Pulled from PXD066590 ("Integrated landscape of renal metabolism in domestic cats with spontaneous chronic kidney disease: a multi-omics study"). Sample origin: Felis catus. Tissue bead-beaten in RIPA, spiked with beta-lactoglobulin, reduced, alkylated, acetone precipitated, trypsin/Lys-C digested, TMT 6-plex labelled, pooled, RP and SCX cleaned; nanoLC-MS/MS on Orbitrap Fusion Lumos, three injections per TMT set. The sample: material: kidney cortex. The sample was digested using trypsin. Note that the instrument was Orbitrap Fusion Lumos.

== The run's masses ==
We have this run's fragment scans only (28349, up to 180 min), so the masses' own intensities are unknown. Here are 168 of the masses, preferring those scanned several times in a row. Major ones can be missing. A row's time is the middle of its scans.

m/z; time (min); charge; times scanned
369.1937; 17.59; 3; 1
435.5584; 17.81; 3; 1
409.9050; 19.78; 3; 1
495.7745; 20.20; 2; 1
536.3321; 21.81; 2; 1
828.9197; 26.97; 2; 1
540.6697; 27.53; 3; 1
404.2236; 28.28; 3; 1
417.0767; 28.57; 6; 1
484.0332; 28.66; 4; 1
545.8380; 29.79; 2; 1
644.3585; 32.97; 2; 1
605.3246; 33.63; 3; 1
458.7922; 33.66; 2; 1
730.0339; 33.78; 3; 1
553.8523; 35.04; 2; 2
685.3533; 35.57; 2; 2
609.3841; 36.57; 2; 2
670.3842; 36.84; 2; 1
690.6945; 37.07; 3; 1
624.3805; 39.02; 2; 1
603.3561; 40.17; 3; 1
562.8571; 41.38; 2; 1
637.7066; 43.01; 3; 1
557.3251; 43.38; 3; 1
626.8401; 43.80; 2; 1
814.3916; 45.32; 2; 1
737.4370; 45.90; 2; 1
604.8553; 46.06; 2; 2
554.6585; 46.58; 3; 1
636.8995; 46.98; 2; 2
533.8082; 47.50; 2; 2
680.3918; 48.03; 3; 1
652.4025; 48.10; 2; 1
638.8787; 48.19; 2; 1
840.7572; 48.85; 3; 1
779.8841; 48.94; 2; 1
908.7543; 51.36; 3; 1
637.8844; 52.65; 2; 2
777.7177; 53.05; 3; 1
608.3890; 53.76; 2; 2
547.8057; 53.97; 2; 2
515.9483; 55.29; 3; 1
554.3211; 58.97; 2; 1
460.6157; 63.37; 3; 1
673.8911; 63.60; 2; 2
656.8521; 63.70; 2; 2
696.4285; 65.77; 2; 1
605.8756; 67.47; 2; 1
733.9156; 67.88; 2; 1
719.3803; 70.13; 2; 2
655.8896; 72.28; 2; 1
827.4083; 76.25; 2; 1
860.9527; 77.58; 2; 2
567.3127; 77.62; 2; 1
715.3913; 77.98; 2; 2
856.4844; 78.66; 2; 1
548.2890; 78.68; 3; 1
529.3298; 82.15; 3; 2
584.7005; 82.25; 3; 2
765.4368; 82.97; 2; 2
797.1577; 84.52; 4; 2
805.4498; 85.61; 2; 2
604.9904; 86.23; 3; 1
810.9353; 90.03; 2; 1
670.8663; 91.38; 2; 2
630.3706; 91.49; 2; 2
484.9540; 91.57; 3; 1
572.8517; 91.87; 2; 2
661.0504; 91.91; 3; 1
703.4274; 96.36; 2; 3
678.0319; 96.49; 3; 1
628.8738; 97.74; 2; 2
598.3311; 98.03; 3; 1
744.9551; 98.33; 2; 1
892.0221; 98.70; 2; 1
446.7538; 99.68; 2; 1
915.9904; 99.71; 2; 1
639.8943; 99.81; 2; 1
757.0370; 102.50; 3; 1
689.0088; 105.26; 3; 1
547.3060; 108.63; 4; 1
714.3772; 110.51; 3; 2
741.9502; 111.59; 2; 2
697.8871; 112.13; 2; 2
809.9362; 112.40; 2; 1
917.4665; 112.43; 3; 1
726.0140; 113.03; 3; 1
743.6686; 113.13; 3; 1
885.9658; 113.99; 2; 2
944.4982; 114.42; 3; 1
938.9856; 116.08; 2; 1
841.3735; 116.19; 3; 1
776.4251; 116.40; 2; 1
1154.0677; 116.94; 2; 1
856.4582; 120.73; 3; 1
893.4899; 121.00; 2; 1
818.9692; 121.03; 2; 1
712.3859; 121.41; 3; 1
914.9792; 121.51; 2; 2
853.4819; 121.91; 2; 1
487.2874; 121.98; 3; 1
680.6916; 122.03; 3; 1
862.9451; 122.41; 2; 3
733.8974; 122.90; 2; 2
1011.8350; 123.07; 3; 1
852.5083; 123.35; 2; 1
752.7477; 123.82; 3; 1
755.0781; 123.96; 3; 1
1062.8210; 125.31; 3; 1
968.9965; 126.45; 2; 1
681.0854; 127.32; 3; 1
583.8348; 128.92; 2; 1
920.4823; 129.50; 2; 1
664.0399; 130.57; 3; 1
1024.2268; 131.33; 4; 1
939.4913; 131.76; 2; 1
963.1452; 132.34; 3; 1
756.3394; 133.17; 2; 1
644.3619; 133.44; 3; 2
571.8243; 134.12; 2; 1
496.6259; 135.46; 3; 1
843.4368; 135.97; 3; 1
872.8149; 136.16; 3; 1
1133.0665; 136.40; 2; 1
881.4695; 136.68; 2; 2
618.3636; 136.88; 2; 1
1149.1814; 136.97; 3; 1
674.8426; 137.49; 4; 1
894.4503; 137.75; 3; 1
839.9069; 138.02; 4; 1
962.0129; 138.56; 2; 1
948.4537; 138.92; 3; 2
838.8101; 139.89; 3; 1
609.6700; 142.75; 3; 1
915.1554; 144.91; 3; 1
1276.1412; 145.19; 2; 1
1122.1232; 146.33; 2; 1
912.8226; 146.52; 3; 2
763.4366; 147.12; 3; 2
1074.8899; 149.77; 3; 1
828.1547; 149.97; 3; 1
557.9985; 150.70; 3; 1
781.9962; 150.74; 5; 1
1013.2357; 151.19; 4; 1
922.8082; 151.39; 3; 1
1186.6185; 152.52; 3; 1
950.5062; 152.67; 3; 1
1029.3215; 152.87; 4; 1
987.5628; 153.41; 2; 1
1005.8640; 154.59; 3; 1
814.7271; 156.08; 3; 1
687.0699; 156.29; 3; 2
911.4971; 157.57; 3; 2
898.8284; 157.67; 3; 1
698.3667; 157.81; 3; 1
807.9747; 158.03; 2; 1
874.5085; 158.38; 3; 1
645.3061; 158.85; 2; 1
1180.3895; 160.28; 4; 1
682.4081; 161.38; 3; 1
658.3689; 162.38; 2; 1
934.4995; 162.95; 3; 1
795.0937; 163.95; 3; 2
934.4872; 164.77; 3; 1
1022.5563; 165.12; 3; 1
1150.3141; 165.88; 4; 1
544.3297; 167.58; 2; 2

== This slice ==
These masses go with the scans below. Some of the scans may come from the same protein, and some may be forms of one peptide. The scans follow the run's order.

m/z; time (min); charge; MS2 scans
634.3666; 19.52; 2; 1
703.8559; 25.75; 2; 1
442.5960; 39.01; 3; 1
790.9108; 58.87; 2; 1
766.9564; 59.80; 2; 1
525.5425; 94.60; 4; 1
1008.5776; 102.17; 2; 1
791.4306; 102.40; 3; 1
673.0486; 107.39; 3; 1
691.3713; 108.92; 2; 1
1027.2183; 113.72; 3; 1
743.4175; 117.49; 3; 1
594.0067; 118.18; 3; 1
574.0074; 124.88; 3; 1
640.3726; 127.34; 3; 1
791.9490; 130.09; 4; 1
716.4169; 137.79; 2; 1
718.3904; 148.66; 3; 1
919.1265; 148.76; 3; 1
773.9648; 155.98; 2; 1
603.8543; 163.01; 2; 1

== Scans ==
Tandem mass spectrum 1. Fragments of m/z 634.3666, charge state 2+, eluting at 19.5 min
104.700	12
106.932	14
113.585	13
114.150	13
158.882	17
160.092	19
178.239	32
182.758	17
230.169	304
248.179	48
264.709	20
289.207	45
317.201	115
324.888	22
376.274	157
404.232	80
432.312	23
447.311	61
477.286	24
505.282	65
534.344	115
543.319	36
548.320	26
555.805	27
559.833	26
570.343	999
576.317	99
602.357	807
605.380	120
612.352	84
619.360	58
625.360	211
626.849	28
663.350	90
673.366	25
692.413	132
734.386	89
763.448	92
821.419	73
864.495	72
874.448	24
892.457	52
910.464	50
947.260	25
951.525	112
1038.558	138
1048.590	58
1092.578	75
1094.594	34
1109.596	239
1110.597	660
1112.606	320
Sequence: [+229.1629]-SSTASASAK[+229.1629] 99%
From: 3-hydroxyacyl-CoA dehydrogenase (HADH, A0ABI7YC58)
Ions assigned:
mz,ion
230.169,whole tag
625.360,parent-18(2+)
376.274,y1
692.413,y5
605.380,y4
317.201,b1
534.344,y3
951.525,y8
576.317,b4
763.448,y6
663.350,b5
734.386,b6
404.232,b2
821.419,b7
864.495,y7
505.282,b3
447.311,y2
892.457,b8
289.207,a1
548.320,a4
477.286,a3
874.448,b8-18

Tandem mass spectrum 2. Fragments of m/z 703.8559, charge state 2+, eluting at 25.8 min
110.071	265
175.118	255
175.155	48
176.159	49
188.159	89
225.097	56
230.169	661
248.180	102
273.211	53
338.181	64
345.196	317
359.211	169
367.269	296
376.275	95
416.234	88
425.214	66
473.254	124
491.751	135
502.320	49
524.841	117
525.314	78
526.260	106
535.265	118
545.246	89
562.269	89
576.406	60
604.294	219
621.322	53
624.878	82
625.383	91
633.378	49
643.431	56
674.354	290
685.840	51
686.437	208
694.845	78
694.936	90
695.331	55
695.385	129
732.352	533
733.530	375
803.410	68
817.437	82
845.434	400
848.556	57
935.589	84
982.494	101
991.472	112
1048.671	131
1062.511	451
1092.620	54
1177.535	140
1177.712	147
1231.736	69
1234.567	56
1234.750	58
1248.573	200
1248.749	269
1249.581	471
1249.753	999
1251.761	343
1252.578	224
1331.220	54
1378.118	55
Sequence: [+229.1629]-DAGMQLHSYR 75%
Ions assigned:
mz,ion
230.169,whole tag
732.352,b5
1062.511,y9
845.434,b6
345.196,b1
110.071,H immonium
175.118,y1
604.294,b4
491.751,b7(2+)
473.254,b3
535.265,b8(2+)
991.472,y8
526.260,b8-18(2+)
982.494,b7
545.246,y4-17
562.269,y4
416.234,b2
817.437,a6
694.845,parent-18(2+)
803.410,y6
425.214,y3
338.181,y2

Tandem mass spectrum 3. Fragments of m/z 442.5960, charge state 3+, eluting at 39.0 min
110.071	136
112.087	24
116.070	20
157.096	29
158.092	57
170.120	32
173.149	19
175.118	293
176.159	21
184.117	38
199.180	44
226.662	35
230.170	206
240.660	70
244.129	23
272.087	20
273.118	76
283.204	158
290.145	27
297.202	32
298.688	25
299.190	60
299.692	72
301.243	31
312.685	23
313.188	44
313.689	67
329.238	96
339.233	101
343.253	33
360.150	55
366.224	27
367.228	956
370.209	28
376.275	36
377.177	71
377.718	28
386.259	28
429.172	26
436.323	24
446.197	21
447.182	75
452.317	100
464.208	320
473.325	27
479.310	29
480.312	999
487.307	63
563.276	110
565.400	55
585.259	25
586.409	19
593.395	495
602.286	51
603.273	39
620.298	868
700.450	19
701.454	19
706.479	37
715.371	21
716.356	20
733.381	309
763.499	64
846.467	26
Sequence: [+229.1629]-HLLIGVSSDR 99%
From: ATP synthase subunit gamma (ATP5F1C, A0ABI7YGW2)
Ions assigned:
mz,ion
480.312,b2
367.228,b1
620.298,y6
593.395,b3
464.208,y4
733.381,y7
175.118,y1
230.170,whole tag
110.071,H immonium
563.276,y5
339.233,a1
452.317,a2
273.118,y2-17
447.182,y4-17
377.177,y3
240.660,b2(2+)
763.499,b5
158.092,y1-17
565.400,a3
360.150,y3-17
602.286,y6-18
603.273,y6-17
184.117,b1(2+)
706.479,b4
297.202,b3(2+)
157.096,int. GV
290.145,y2
846.467,y8
112.087,R-17 immonium
244.129,int. GVS
715.371,y7-18
446.197,y4-18
716.356,y7-17

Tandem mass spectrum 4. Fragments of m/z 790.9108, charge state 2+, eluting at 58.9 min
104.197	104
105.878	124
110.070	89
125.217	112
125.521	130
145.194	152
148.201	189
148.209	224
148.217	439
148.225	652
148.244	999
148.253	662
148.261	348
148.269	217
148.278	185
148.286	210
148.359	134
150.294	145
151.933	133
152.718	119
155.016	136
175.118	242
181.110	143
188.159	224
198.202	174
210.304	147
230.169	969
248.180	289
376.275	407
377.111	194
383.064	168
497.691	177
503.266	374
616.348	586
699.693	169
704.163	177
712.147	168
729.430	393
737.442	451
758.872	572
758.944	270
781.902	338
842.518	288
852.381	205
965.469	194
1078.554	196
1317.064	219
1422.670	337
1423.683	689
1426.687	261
Sequence: [+229.1629]-SGELILTSEC[+57.0215]SR 90%
From: Large ribosomal subunit protein mL62 (MRPL58, A0ABI8AKI9)
Ions assigned:
mz,ion
230.169,whole tag
616.348,b4
729.430,b5
503.266,b3
781.902,parent-18(2+)
842.518,b6
175.118,y1
852.381,y7
1078.554,y9
965.469,y8

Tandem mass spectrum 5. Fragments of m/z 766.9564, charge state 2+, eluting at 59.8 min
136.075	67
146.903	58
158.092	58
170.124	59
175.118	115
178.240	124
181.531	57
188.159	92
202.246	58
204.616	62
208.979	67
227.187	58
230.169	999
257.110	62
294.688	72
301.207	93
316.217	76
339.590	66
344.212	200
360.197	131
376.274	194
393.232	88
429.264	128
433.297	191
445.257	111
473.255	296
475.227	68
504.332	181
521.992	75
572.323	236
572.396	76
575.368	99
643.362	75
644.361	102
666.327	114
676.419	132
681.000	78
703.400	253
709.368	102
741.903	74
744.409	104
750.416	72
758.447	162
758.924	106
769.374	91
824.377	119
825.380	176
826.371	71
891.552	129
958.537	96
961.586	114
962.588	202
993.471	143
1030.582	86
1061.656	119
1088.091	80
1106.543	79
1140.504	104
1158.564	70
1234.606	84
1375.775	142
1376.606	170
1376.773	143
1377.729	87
Sequence: [+229.1629]-NEVATLTAAGK[+229.1629] 99%
From: ATP synthase subunit gamma (ATP5F1C, A0ABI7YGW2)
Ions assigned:
mz,ion
230.169,whole tag
473.255,b2
572.323,b3
344.212,b1
376.274,y1
433.297,y2
504.332,y3
758.447,parent-17(2+)
676.419,y5
961.586,y8
445.257,a2
744.409,b5
575.368,y4
958.537,b7
316.217,a1
643.362,b4

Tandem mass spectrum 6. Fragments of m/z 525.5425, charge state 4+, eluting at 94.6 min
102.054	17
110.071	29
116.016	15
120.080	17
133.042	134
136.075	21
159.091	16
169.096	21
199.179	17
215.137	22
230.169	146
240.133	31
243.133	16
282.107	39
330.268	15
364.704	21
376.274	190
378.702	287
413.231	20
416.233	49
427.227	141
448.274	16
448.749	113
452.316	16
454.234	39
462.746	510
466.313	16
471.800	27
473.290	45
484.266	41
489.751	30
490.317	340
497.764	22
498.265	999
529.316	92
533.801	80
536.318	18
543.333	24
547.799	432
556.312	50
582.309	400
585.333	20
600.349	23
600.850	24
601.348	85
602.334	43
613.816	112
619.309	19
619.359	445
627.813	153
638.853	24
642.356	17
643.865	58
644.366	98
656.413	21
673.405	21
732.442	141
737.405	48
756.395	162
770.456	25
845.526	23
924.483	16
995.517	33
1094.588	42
Sequence: [+229.1629]-AFHGNPAAVC[+57.0215]LLENK[+229.1629] 99%
From: Phenazine biosynthesis like protein domain containing (PBLD, A0ABI7ZBV2)
Ions assigned:
mz,ion
498.265,b8(2+)
462.746,b7(2+)
619.359,y3
547.799,b9(2+)
490.317,y2
378.702,b5(2+)
376.274,y1
756.395,b5
627.813,b10(2+)
230.169,whole tag
732.442,y4
427.227,b6(2+)
133.042,C(cam) immonium
601.348,y3-18
473.290,y2-17
602.334,y3-17
1094.588,b9
454.234,b7-17(2+)
995.517,b8
240.133,int. PAA
489.751,b8-17(2+)
110.071,H immonium
845.526,y5
215.137,int. LE-28
169.096,int. PA
585.333,b3
102.054,E immonium
642.356,b4
120.080,F immonium
448.274,b2
924.483,b7
243.133,int. LE

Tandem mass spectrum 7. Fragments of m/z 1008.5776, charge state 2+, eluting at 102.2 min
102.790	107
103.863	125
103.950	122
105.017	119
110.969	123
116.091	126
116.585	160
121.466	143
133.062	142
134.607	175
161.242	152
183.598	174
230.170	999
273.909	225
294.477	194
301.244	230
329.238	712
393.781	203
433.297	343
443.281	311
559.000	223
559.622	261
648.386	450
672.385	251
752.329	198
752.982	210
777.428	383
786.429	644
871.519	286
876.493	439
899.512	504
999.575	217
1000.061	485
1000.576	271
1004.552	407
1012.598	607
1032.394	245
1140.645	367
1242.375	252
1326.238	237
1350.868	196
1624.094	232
Sequence: [+229.1629]-VNTQNLLQVENTGK[+229.1629] 99%
From: Phenazine biosynthesis like protein domain containing (PBLD, A0ABI7ZBV2)
Ions assigned:
mz,ion
230.170,whole tag
329.238,b1
786.429,b5
1012.598,b7
899.512,b6
1000.061,parent-17(2+)
648.386,y4
876.493,y6
1004.552,y7
777.428,y5
1140.645,b8
433.297,y2
443.281,b2
871.519,a6
672.385,b4
301.244,a1
999.575,parent-18(2+)

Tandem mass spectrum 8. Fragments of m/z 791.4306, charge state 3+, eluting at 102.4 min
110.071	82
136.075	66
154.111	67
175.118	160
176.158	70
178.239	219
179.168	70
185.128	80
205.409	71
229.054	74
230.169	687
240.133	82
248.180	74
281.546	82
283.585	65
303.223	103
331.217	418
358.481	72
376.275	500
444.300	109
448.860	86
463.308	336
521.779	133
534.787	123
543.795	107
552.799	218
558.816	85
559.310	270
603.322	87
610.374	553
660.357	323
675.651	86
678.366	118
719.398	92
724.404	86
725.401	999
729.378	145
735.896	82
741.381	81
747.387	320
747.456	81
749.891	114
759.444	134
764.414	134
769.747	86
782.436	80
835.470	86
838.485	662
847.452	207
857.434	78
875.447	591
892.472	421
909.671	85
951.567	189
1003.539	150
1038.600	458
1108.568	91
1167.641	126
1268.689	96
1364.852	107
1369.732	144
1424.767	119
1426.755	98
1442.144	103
Sequence: TPMTSQK[+229.1629]TTESLIDFSK[+229.1629] 99%
From: 3-hydroxyacyl-CoA dehydrogenase (HADH, A0ABI7YC58)
Ions assigned:
mz,ion
725.401,y4
230.169,whole tag
838.485,y5
610.374,y3
376.275,y1
1038.600,y7
463.308,y2
552.799,b8(2+)
951.567,y6
1003.539,b7
1369.732,y10
1167.641,y8
543.795,b8-18(2+)
1268.689,y9
603.322,b9(2+)

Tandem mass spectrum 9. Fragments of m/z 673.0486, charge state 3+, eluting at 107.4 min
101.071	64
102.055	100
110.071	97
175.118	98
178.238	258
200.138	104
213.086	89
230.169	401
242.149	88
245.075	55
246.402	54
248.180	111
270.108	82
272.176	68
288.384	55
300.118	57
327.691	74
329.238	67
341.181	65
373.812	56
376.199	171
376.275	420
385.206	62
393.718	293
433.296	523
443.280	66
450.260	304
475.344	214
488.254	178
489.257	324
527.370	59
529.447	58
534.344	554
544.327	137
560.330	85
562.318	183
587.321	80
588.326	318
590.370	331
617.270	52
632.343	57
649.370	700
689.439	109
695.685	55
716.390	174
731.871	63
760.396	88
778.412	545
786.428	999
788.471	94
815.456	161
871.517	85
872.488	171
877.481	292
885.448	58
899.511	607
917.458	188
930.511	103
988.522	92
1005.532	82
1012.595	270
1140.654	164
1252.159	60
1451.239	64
Against scan 7, the neutral mass is about 0.98 Da heavier. Shared peaks include that scan's b1, b2, b5, b6, b7, b8 and y2. Shifted by that mass: that scan's y4 to 649.370, y5 to 778.412, y6 to 877.481, y7 to 1005.532.
Sequence: [+229.1629]-VNTQNLLQVEN[+0.9840]TGK[+229.1629] 99%
From: Phenazine biosynthesis like protein domain containing (PBLD, A0ABI7ZBV2)
Ions assigned:
mz,ion
786.428,b5
649.370,y4
899.511,b6
534.344,y3
778.412,y5
433.296,y2
376.275,y1
230.169,whole tag
877.481,y6
1012.595,b7
1140.654,b8
544.327,b3
102.055,E immonium
242.149,int. LQ
760.396,y5-18
871.517,a6
1005.532,y7
329.238,b1
443.280,b2
101.071,Q immonium
632.343,y4-17
245.075,int. EN[+0.9840]

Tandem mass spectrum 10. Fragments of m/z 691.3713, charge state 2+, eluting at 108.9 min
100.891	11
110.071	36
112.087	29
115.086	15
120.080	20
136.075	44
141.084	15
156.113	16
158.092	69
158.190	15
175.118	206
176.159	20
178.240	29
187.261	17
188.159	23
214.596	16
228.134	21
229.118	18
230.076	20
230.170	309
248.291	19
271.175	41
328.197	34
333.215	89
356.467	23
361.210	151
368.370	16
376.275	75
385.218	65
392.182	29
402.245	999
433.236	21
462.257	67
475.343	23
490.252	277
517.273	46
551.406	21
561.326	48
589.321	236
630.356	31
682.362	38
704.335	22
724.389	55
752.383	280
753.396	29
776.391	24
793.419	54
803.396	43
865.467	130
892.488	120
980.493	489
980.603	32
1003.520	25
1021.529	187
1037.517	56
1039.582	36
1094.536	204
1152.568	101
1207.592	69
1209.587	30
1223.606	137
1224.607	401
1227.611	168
Sequence: [+229.1629]-MEVYLDGGIR 99%
From: FMN hydroxy acid dehydrogenase domain-containing protein (HAO2, A0ABI8A0C7)
Ions assigned:
mz,ion
402.245,y4
980.493,b6
230.170,whole tag
752.383,b4
490.252,b2
589.321,b3
175.118,y1
1094.536,b8
1021.529,y9
361.210,b1
865.467,b5
892.488,y8
333.215,a1
158.092,y1-17
462.257,a2
385.218,y4-17
1037.517,b7
724.389,a4
793.419,y7
561.326,a3
517.273,y5
136.075,Y immonium
271.175,y2-17
682.362,parent-18(2+)
328.197,y3-17
630.356,y6
392.182,int. EVY
112.087,R-17 immonium
1003.520,y9-18
776.391,y7-17
228.134,int. GGI
230.076,int. DGG
229.118,int. EV

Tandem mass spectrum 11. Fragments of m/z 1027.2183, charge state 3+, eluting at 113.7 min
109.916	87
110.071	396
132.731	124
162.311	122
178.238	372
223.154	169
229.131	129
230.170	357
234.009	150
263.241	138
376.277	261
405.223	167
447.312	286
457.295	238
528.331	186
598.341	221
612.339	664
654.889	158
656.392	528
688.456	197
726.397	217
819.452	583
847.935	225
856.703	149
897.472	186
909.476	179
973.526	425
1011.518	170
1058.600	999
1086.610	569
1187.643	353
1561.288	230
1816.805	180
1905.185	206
Sequence: [+229.1629]-VQAQYPGIHIN[+0.9840]NEVVEPSGEQIAK[+229.1629] 90% or [+229.1629]-VQAQYPGIHINN[+0.9840]EVVEPSGEQIAK[+229.1629] 5%
Localization is not certain.
From: Histamine N-methyltransferase (HNMT, A0ABI7YUR2)
Ions assigned under the best match:
mz,ion
1058.600,y8
612.339,b9(2+)
819.452,b5
1086.610,b8
656.392,b4
973.526,b7
110.071,H immonium
230.170,whole tag
1187.643,y9
447.312,y2
376.277,y1
457.295,b2
847.935,b13(2+)
726.397,b11(2+)
688.456,y4
528.331,b3
897.472,b14(2+)
1011.518,b16(2+)
405.223,int. PGIH

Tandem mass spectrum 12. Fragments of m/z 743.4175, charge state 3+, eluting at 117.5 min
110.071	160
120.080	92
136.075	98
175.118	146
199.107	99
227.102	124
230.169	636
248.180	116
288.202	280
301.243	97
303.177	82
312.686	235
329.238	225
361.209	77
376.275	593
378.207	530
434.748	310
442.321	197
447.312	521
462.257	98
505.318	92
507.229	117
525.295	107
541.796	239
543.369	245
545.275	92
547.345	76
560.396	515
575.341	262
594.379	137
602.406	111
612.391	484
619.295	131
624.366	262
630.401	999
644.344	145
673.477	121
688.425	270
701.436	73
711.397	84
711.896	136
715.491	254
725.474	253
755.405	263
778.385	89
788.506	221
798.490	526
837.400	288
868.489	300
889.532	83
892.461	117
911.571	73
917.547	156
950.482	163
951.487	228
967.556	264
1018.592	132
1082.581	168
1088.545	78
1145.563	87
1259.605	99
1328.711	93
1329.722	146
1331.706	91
Sequence: [+229.1629]-GHTVMLVDQTEDILAK[+229.1629] 99%
From: 3-hydroxyacyl-CoA dehydrogenase (HADH, A0ABI7YC58)
Ions assigned:
mz,ion
230.169,whole tag
376.275,y1
378.207,b5(2+)
447.312,y2
560.396,y3
434.748,b6(2+)
868.489,b6
967.556,b7
755.405,b5
624.366,b4
543.369,y3-17
541.796,b8(2+)
312.686,b4(2+)
788.506,y5
1082.581,b8
110.071,H immonium
917.547,y6
1018.592,y7
673.477,y4
525.295,b3
778.385,b12(2+)

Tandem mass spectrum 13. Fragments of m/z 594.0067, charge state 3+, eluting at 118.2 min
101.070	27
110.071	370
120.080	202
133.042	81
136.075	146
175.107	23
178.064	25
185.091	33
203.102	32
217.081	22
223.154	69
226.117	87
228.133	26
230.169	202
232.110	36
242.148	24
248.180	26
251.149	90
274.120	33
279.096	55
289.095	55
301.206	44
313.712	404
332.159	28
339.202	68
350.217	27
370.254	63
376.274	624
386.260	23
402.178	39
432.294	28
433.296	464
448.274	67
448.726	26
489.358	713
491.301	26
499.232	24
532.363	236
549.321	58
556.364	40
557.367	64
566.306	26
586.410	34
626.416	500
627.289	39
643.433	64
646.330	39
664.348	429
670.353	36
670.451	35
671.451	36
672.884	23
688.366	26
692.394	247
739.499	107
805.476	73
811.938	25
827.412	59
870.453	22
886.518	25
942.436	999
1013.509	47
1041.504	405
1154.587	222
Sequence: [+229.1629]-AFTDYDVIHLK[+229.1629] 99%
From: EGF domain-specific O-linked N-acetylglucosamine transferase (EOGT, A0ABI7W5S2)
Ions assigned:
mz,ion
942.436,b6
489.358,y2
376.274,y1
626.416,y3
664.348,b4
1041.504,b7
313.712,y3(2+)
110.071,H immonium
1154.587,b8
120.080,F immonium
230.169,whole tag
136.075,Y immonium
739.499,y4
251.149,int. IH
223.154,int. IH-28
448.274,b2
370.254,y4(2+)
827.412,b5
549.321,b3
279.096,int. DY
1013.509,a7
301.206,b1
646.330,b9(2+)
350.217,int. VIH
217.081,int. TD

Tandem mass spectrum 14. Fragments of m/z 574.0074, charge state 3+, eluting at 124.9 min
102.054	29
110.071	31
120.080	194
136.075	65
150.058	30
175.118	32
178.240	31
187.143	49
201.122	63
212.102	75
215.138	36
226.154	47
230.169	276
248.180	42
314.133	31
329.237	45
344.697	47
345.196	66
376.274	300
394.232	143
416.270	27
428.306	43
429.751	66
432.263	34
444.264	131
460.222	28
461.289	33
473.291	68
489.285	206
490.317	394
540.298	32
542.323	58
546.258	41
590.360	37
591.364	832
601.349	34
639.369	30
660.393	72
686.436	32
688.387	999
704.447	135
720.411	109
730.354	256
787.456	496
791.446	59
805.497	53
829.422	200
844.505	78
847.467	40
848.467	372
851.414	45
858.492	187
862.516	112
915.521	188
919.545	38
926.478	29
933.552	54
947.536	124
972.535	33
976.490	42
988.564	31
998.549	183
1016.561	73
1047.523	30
Sequence: [+229.1629]-DVMIVAGTLTNK[+229.1629] 99%
From: NADH dehydrogenase [ubiquinone] iron-sulfur protein 7, mitochondrial (NDUFS7, A0ABI8A0B3)
Ions assigned:
mz,ion
688.387,b4
591.364,y3
787.456,b5
490.317,y2
376.274,y1
230.169,whole tag
915.521,b7
858.492,b6
998.549,b8-18
704.447,y4
444.264,b2
862.516,y6
844.505,y6-18
1016.561,b8
660.393,a4
473.291,y2-17
345.196,b1
933.552,y7
805.497,y5
187.143,int. TL-28
215.138,int. TL
686.436,y4-18
988.564,a8
416.270,a2

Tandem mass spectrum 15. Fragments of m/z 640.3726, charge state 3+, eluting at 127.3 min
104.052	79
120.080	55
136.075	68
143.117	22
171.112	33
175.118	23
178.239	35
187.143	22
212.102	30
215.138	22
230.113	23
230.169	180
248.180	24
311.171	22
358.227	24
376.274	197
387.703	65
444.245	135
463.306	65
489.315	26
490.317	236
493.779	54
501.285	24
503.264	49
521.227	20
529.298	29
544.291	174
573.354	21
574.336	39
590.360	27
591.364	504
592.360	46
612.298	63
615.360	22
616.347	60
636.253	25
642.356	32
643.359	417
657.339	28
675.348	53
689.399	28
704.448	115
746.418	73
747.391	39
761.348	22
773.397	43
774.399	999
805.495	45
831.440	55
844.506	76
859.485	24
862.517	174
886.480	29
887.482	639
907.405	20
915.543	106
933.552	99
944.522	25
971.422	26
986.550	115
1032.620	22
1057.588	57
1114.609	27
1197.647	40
Relative to scan 14, the neutral mass is about 199.10 Da heavier. Shared peaks include that scan's y1, y2, y3, y4, y5, y6 and y7. Shifted by that mass: scan 14's b1 to 544.291 (b3 here), b2 to 643.359 (b4 here), b4 to 887.482 (b6 here), b5 to 986.550 (b7 here), b6 to 1057.588 (b8 here).
Sequence: [+229.1629]-QADVMIVAGTLTNK[+229.1629] 99%
From: NADH dehydrogenase [ubiquinone] iron-sulfur protein 7, mitochondrial (NDUFS7, A0ABI8A0B3)
Ions assigned:
mz,ion
774.399,b5
887.482,b6
591.364,y3
643.359,b4
490.317,y2
376.274,y1
230.169,whole tag
544.291,b3
862.517,y6
704.448,y4
986.550,b7
915.543,y7-18
933.552,y7
104.052,M immonium
844.506,y6-18
1057.588,b8
805.495,y5
1197.647,b10-18
574.336,y3-17
171.112,int. VA
212.102,int. AGT-18
1114.609,b9
358.227,b1
859.485,a6
230.113,int. AGT
215.138,int. TL
143.117,int. VA-28
187.143,int. TL-28
615.360,a4
1032.620,y8
573.354,y9(2+)

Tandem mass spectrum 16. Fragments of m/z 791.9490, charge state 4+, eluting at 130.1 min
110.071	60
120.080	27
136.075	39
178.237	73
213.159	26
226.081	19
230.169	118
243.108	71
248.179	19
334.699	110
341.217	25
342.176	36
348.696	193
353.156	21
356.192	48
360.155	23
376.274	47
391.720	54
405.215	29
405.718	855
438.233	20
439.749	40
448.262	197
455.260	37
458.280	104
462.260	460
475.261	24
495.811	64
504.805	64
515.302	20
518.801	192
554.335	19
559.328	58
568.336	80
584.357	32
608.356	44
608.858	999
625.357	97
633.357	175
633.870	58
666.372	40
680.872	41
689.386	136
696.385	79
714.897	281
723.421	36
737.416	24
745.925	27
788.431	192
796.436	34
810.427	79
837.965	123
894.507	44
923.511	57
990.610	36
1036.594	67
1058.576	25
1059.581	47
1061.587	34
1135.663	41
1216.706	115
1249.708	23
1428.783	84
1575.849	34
Sequence: [+229.1629]-IDTHNIIVNQLVFPDPEK[+229.1629]PC[+57.0215]K[+229.1629] 99%
From: ArsA/GET3 Anion-transporting ATPase-like domain-containing protein (GET3, A0ABI8AKK6)
Ions assigned:
mz,ion
608.858,y6(2+)
405.718,b5(2+)
462.260,b6(2+)
714.897,y8(2+)
348.696,b4(2+)
788.431,y9(2+)
518.801,b7(2+)
633.357,y3
689.386,b10(2+)
837.965,y10(2+)
230.169,whole tag
1216.706,y6
458.280,b2
625.357,b9(2+)
1428.783,y8
568.336,b8(2+)
696.385,b4
810.427,b5
243.108,int. NQ
1036.594,b7
495.811,y4(2+)
110.071,H immonium
559.328,b3
923.511,b6
356.192,int. NQL
376.274,y1
894.507,y11(2+)
1135.663,b8
680.872,b10-17(2+)
666.372,y7(2+)
455.260,int. IVNQ
342.176,int. VNQ
990.610,y4
1575.849,y9
796.436,int. PDPEK[+229.1629]
584.357,int. PEK[+229.1629]
120.080,F immonium
745.925,b11(2+)
213.159,int. IV
341.217,int. NII
737.416,b11-17(2+)
360.155,int. FPD
1249.708,b9
353.156,int. THN

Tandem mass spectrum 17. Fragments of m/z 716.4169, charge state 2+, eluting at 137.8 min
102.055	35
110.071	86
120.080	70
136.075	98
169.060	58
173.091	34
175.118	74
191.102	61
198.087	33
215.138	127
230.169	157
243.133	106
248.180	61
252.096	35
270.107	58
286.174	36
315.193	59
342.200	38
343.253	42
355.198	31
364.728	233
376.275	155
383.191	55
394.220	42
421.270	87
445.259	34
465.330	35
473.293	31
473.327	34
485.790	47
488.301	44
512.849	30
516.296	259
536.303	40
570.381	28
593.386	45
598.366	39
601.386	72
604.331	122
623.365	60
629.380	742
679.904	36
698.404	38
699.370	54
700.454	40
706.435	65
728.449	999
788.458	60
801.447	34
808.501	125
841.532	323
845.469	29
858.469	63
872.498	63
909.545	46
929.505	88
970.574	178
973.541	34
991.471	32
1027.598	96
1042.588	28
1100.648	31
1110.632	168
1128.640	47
Sequence: [+229.1629]-GGTAIVLEGTLTA 99%
From: Phenazine biosynthesis like protein domain containing (PBLD, A0ABI7ZBV2)
Ions assigned:
mz,ion
728.449,b6
629.380,b5
841.532,b7
516.296,b4
970.574,b8
1110.632,b10-18
230.169,whole tag
215.138,int. TL
243.133,int. LE
1027.598,b9
601.386,a5
191.102,y2
1128.640,b10
488.301,a4
700.454,a6
342.200,int. VLE
286.174,y3-18
102.055,E immonium
445.259,b3
173.091,y2-18
1100.648,a10

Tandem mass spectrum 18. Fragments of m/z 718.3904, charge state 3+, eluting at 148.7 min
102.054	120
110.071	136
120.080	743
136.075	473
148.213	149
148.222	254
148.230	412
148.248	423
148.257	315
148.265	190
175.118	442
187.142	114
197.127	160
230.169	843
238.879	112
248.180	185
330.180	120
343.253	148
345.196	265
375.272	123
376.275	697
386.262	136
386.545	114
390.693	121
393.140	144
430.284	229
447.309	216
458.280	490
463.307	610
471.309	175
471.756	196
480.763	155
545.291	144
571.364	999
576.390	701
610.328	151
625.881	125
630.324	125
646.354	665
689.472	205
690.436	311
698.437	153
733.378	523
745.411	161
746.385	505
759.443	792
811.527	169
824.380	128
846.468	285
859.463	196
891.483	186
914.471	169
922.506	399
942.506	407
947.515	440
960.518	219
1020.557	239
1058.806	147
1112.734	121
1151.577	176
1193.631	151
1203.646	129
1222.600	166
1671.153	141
Sequence: [+229.1629]-N[+0.9840]VNSTLTFVTLSGELTAR 95%
From: Phenazine biosynthesis like protein domain containing (PBLD, A0ABI7ZBV2)
Ions assigned:
mz,ion
230.169,whole tag
120.080,F immonium
646.354,y6
733.378,y7
746.385,b5
175.118,y1
947.515,y9
942.506,b7-18
846.468,y8
345.196,b1
960.518,b7
859.463,b6
1193.631,y11
330.180,y3-17
102.054,E immonium

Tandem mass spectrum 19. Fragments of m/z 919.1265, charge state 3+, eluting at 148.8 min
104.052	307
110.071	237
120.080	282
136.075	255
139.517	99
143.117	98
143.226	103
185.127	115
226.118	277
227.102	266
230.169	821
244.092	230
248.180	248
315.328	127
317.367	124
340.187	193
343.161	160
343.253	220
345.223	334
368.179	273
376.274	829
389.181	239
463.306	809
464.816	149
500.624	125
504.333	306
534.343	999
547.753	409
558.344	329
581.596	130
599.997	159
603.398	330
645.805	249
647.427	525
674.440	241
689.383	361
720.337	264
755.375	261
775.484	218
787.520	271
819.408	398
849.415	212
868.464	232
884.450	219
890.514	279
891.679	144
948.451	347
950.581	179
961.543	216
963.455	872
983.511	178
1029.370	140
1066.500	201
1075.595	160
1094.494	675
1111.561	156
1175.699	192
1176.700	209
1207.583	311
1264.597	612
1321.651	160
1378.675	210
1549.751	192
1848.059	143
Sequence: [+229.1629]-ISQMC[+57.0215]NMLGLGDMNADQLASK[+229.1629] 99%
From: ArsA/GET3 Anion-transporting ATPase-like domain-containing protein (GET3, A0ABI8AKK6)
Ions assigned:
mz,ion
534.343,y3
963.455,b6
376.274,y1
230.169,whole tag
463.306,y2
1094.494,b7
1264.597,b9
647.427,y4
689.383,b4
558.344,b3
1207.583,b8
104.052,M immonium
890.514,y6
244.092,int. DQ
343.253,b1
775.484,y5
961.543,y7
849.415,b5
1378.675,y11
1066.500,a7
1549.751,b12
343.161,int. GLGD
1075.595,y8
1321.651,y10
185.127,int. LA

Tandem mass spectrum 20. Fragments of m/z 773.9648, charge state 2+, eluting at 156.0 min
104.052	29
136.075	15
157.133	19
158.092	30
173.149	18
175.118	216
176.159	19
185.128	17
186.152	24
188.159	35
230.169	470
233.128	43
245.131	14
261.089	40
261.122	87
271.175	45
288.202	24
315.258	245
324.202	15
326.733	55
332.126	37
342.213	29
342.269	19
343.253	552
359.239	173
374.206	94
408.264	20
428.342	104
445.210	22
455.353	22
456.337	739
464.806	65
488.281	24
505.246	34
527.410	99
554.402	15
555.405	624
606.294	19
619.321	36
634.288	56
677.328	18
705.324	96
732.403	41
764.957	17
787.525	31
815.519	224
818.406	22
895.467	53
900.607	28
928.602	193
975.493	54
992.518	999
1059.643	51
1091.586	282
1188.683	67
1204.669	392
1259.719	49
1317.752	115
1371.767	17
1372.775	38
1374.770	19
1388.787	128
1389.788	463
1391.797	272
Sequence: [+229.1629]-LLVPYLMEAIR 99%
From: 3-hydroxyacyl-CoA dehydrogenase (HADH, A0ABI7YC58)
Ions assigned:
mz,ion
992.518,y8
456.337,b2
555.405,b3
343.253,b1
230.169,whole tag
1204.669,y10
1091.586,y9
315.258,a1
815.519,b5
175.118,y1
928.602,b6
359.239,y3
428.342,a2
527.410,a3
705.324,int. PYLMEA
374.206,int. PYL
261.122,int. PY
1188.683,b8
634.288,int. PYLME
975.493,y8-17
895.467,y7
1059.643,b7
1259.719,b9
271.175,y2-17
233.128,int. PY-28
732.403,y6
261.089,int. ME
332.126,int. MEA
619.321,y5
505.246,int. PYLM
787.525,a5
158.092,y1-17
104.052,M immonium
342.213,y3-17
900.607,a6
488.281,y4
288.202,y2
445.210,int. LMEA
157.133,int. AI-28
185.128,int. AI
764.957,parent-18(2+)
136.075,Y immonium
245.131,int. LM

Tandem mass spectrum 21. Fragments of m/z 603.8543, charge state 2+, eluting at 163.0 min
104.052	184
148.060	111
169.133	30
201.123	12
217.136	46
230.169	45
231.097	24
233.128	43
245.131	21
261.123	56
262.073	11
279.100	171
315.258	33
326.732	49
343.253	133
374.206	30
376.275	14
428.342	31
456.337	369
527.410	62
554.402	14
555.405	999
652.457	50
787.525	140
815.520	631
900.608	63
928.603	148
Against scan 20, this peptide measures about 340.22 Da lighter. Recurring here: scan 20's b1, b2, b3, b5 and b6. Moved by the same mass: that scan's y4 to 148.060 (y1 here), y5 to 279.100 (y2 here).
Sequence: [+229.1629]-LLVPYLME 99%
From: 3-hydroxyacyl-CoA dehydrogenase (HADH, A0ABI7YC58)
Ions assigned:
mz,ion
555.405,b3
815.520,b5
456.337,b2
104.052,M immonium
279.100,y2
928.603,b6
787.525,a5
343.253,b1
148.060,y1
900.608,a6
527.410,a3
261.123,int. PY
652.457,b4
217.136,int. LM-28
230.169,whole tag
233.128,int. PY-28
315.258,a1
428.342,a2
374.206,int. PYL
245.131,int. LM

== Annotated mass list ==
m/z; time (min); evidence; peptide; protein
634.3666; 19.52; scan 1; [+229.1629]-SSTASASAK[+229.1629]; HADH
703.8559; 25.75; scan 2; [+229.1629]-DAGMQLHSYR (uncertain); -
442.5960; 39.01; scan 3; [+229.1629]-HLLIGVSSDR; ATP5F1C
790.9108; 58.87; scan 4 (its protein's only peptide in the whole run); [+229.1629]-SGELILTSEC[+57.0215]SR; MRPL58 (rests on one peptide)
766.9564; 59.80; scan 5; [+229.1629]-NEVATLTAAGK[+229.1629]; ATP5F1C
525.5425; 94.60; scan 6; [+229.1629]-AFHGNPAAVC[+57.0215]LLENK[+229.1629]; PBLD
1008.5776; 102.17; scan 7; [+229.1629]-VNTQNLLQVENTGK[+229.1629]; PBLD
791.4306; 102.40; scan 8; TPMTSQK[+229.1629]TTESLIDFSK[+229.1629]; HADH
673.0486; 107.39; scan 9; [+229.1629]-VNTQNLLQVEN[+0.9840]TGK[+229.1629]; PBLD
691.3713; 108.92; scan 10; [+229.1629]-MEVYLDGGIR; HAO2
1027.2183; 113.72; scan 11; [+229.1629]-VQAQYPGIHIN[+0.9840]NEVVEPSGEQIAK[+229.1629] (site uncertain); HNMT
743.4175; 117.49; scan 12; [+229.1629]-GHTVMLVDQTEDILAK[+229.1629]; HADH
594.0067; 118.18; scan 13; [+229.1629]-AFTDYDVIHLK[+229.1629]; EOGT
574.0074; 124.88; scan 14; [+229.1629]-DVMIVAGTLTNK[+229.1629]; NDUFS7
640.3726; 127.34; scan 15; [+229.1629]-QADVMIVAGTLTNK[+229.1629]; NDUFS7
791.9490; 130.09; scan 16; [+229.1629]-IDTHNIIVNQLVFPDPEK[+229.1629]PC[+57.0215]K[+229.1629]; GET3
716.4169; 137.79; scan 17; [+229.1629]-GGTAIVLEGTLTA; PBLD
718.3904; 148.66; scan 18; [+229.1629]-N[+0.9840]VNSTLTFVTLSGELTAR; PBLD
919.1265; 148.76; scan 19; [+229.1629]-ISQMC[+57.0215]NMLGLGDMNADQLASK[+229.1629]; GET3
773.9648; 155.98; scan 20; [+229.1629]-LLVPYLMEAIR; HADH
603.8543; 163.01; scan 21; [+229.1629]-LLVPYLME; HADH

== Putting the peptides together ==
- Scans 1, 8, 12, 20 and 21: 5 peptides of 3-hydroxyacyl-CoA dehydrogenase (HADH, A0ABI7YC58). These scans cover residues 15-23, 50-65, 186-202 and 222-232 of its 314 residues.
- Scans 3 and 5: 2 peptides of ATP synthase subunit gamma (ATP5F1C, A0ABI7YGW2). These scans cover residues 91-100 and 116-126 of its 298 residues.
- Scans 6, 7, 9, 17 and 18: 4 peptides of Phenazine biosynthesis like protein domain containing (PBLD, A0ABI7ZBV2). These scans cover residues 15-29, 96-113, 179-192 and 276-288 of its 288 residues.
- Scans 14 and 15: 2 peptides of NADH dehydrogenase [ubiquinone] iron-sulfur protein 7, mitochondrial (NDUFS7, A0ABI8A0B3). These scans cover residues 119-132 of its 349 residues.
- Scans 16 and 19: 2 peptides of ArsA/GET3 Anion-transporting ATPase-like domain-containing protein (GET3, A0ABI8AKK6). These scans cover residues 201-221 and 270-290 of its 348 residues.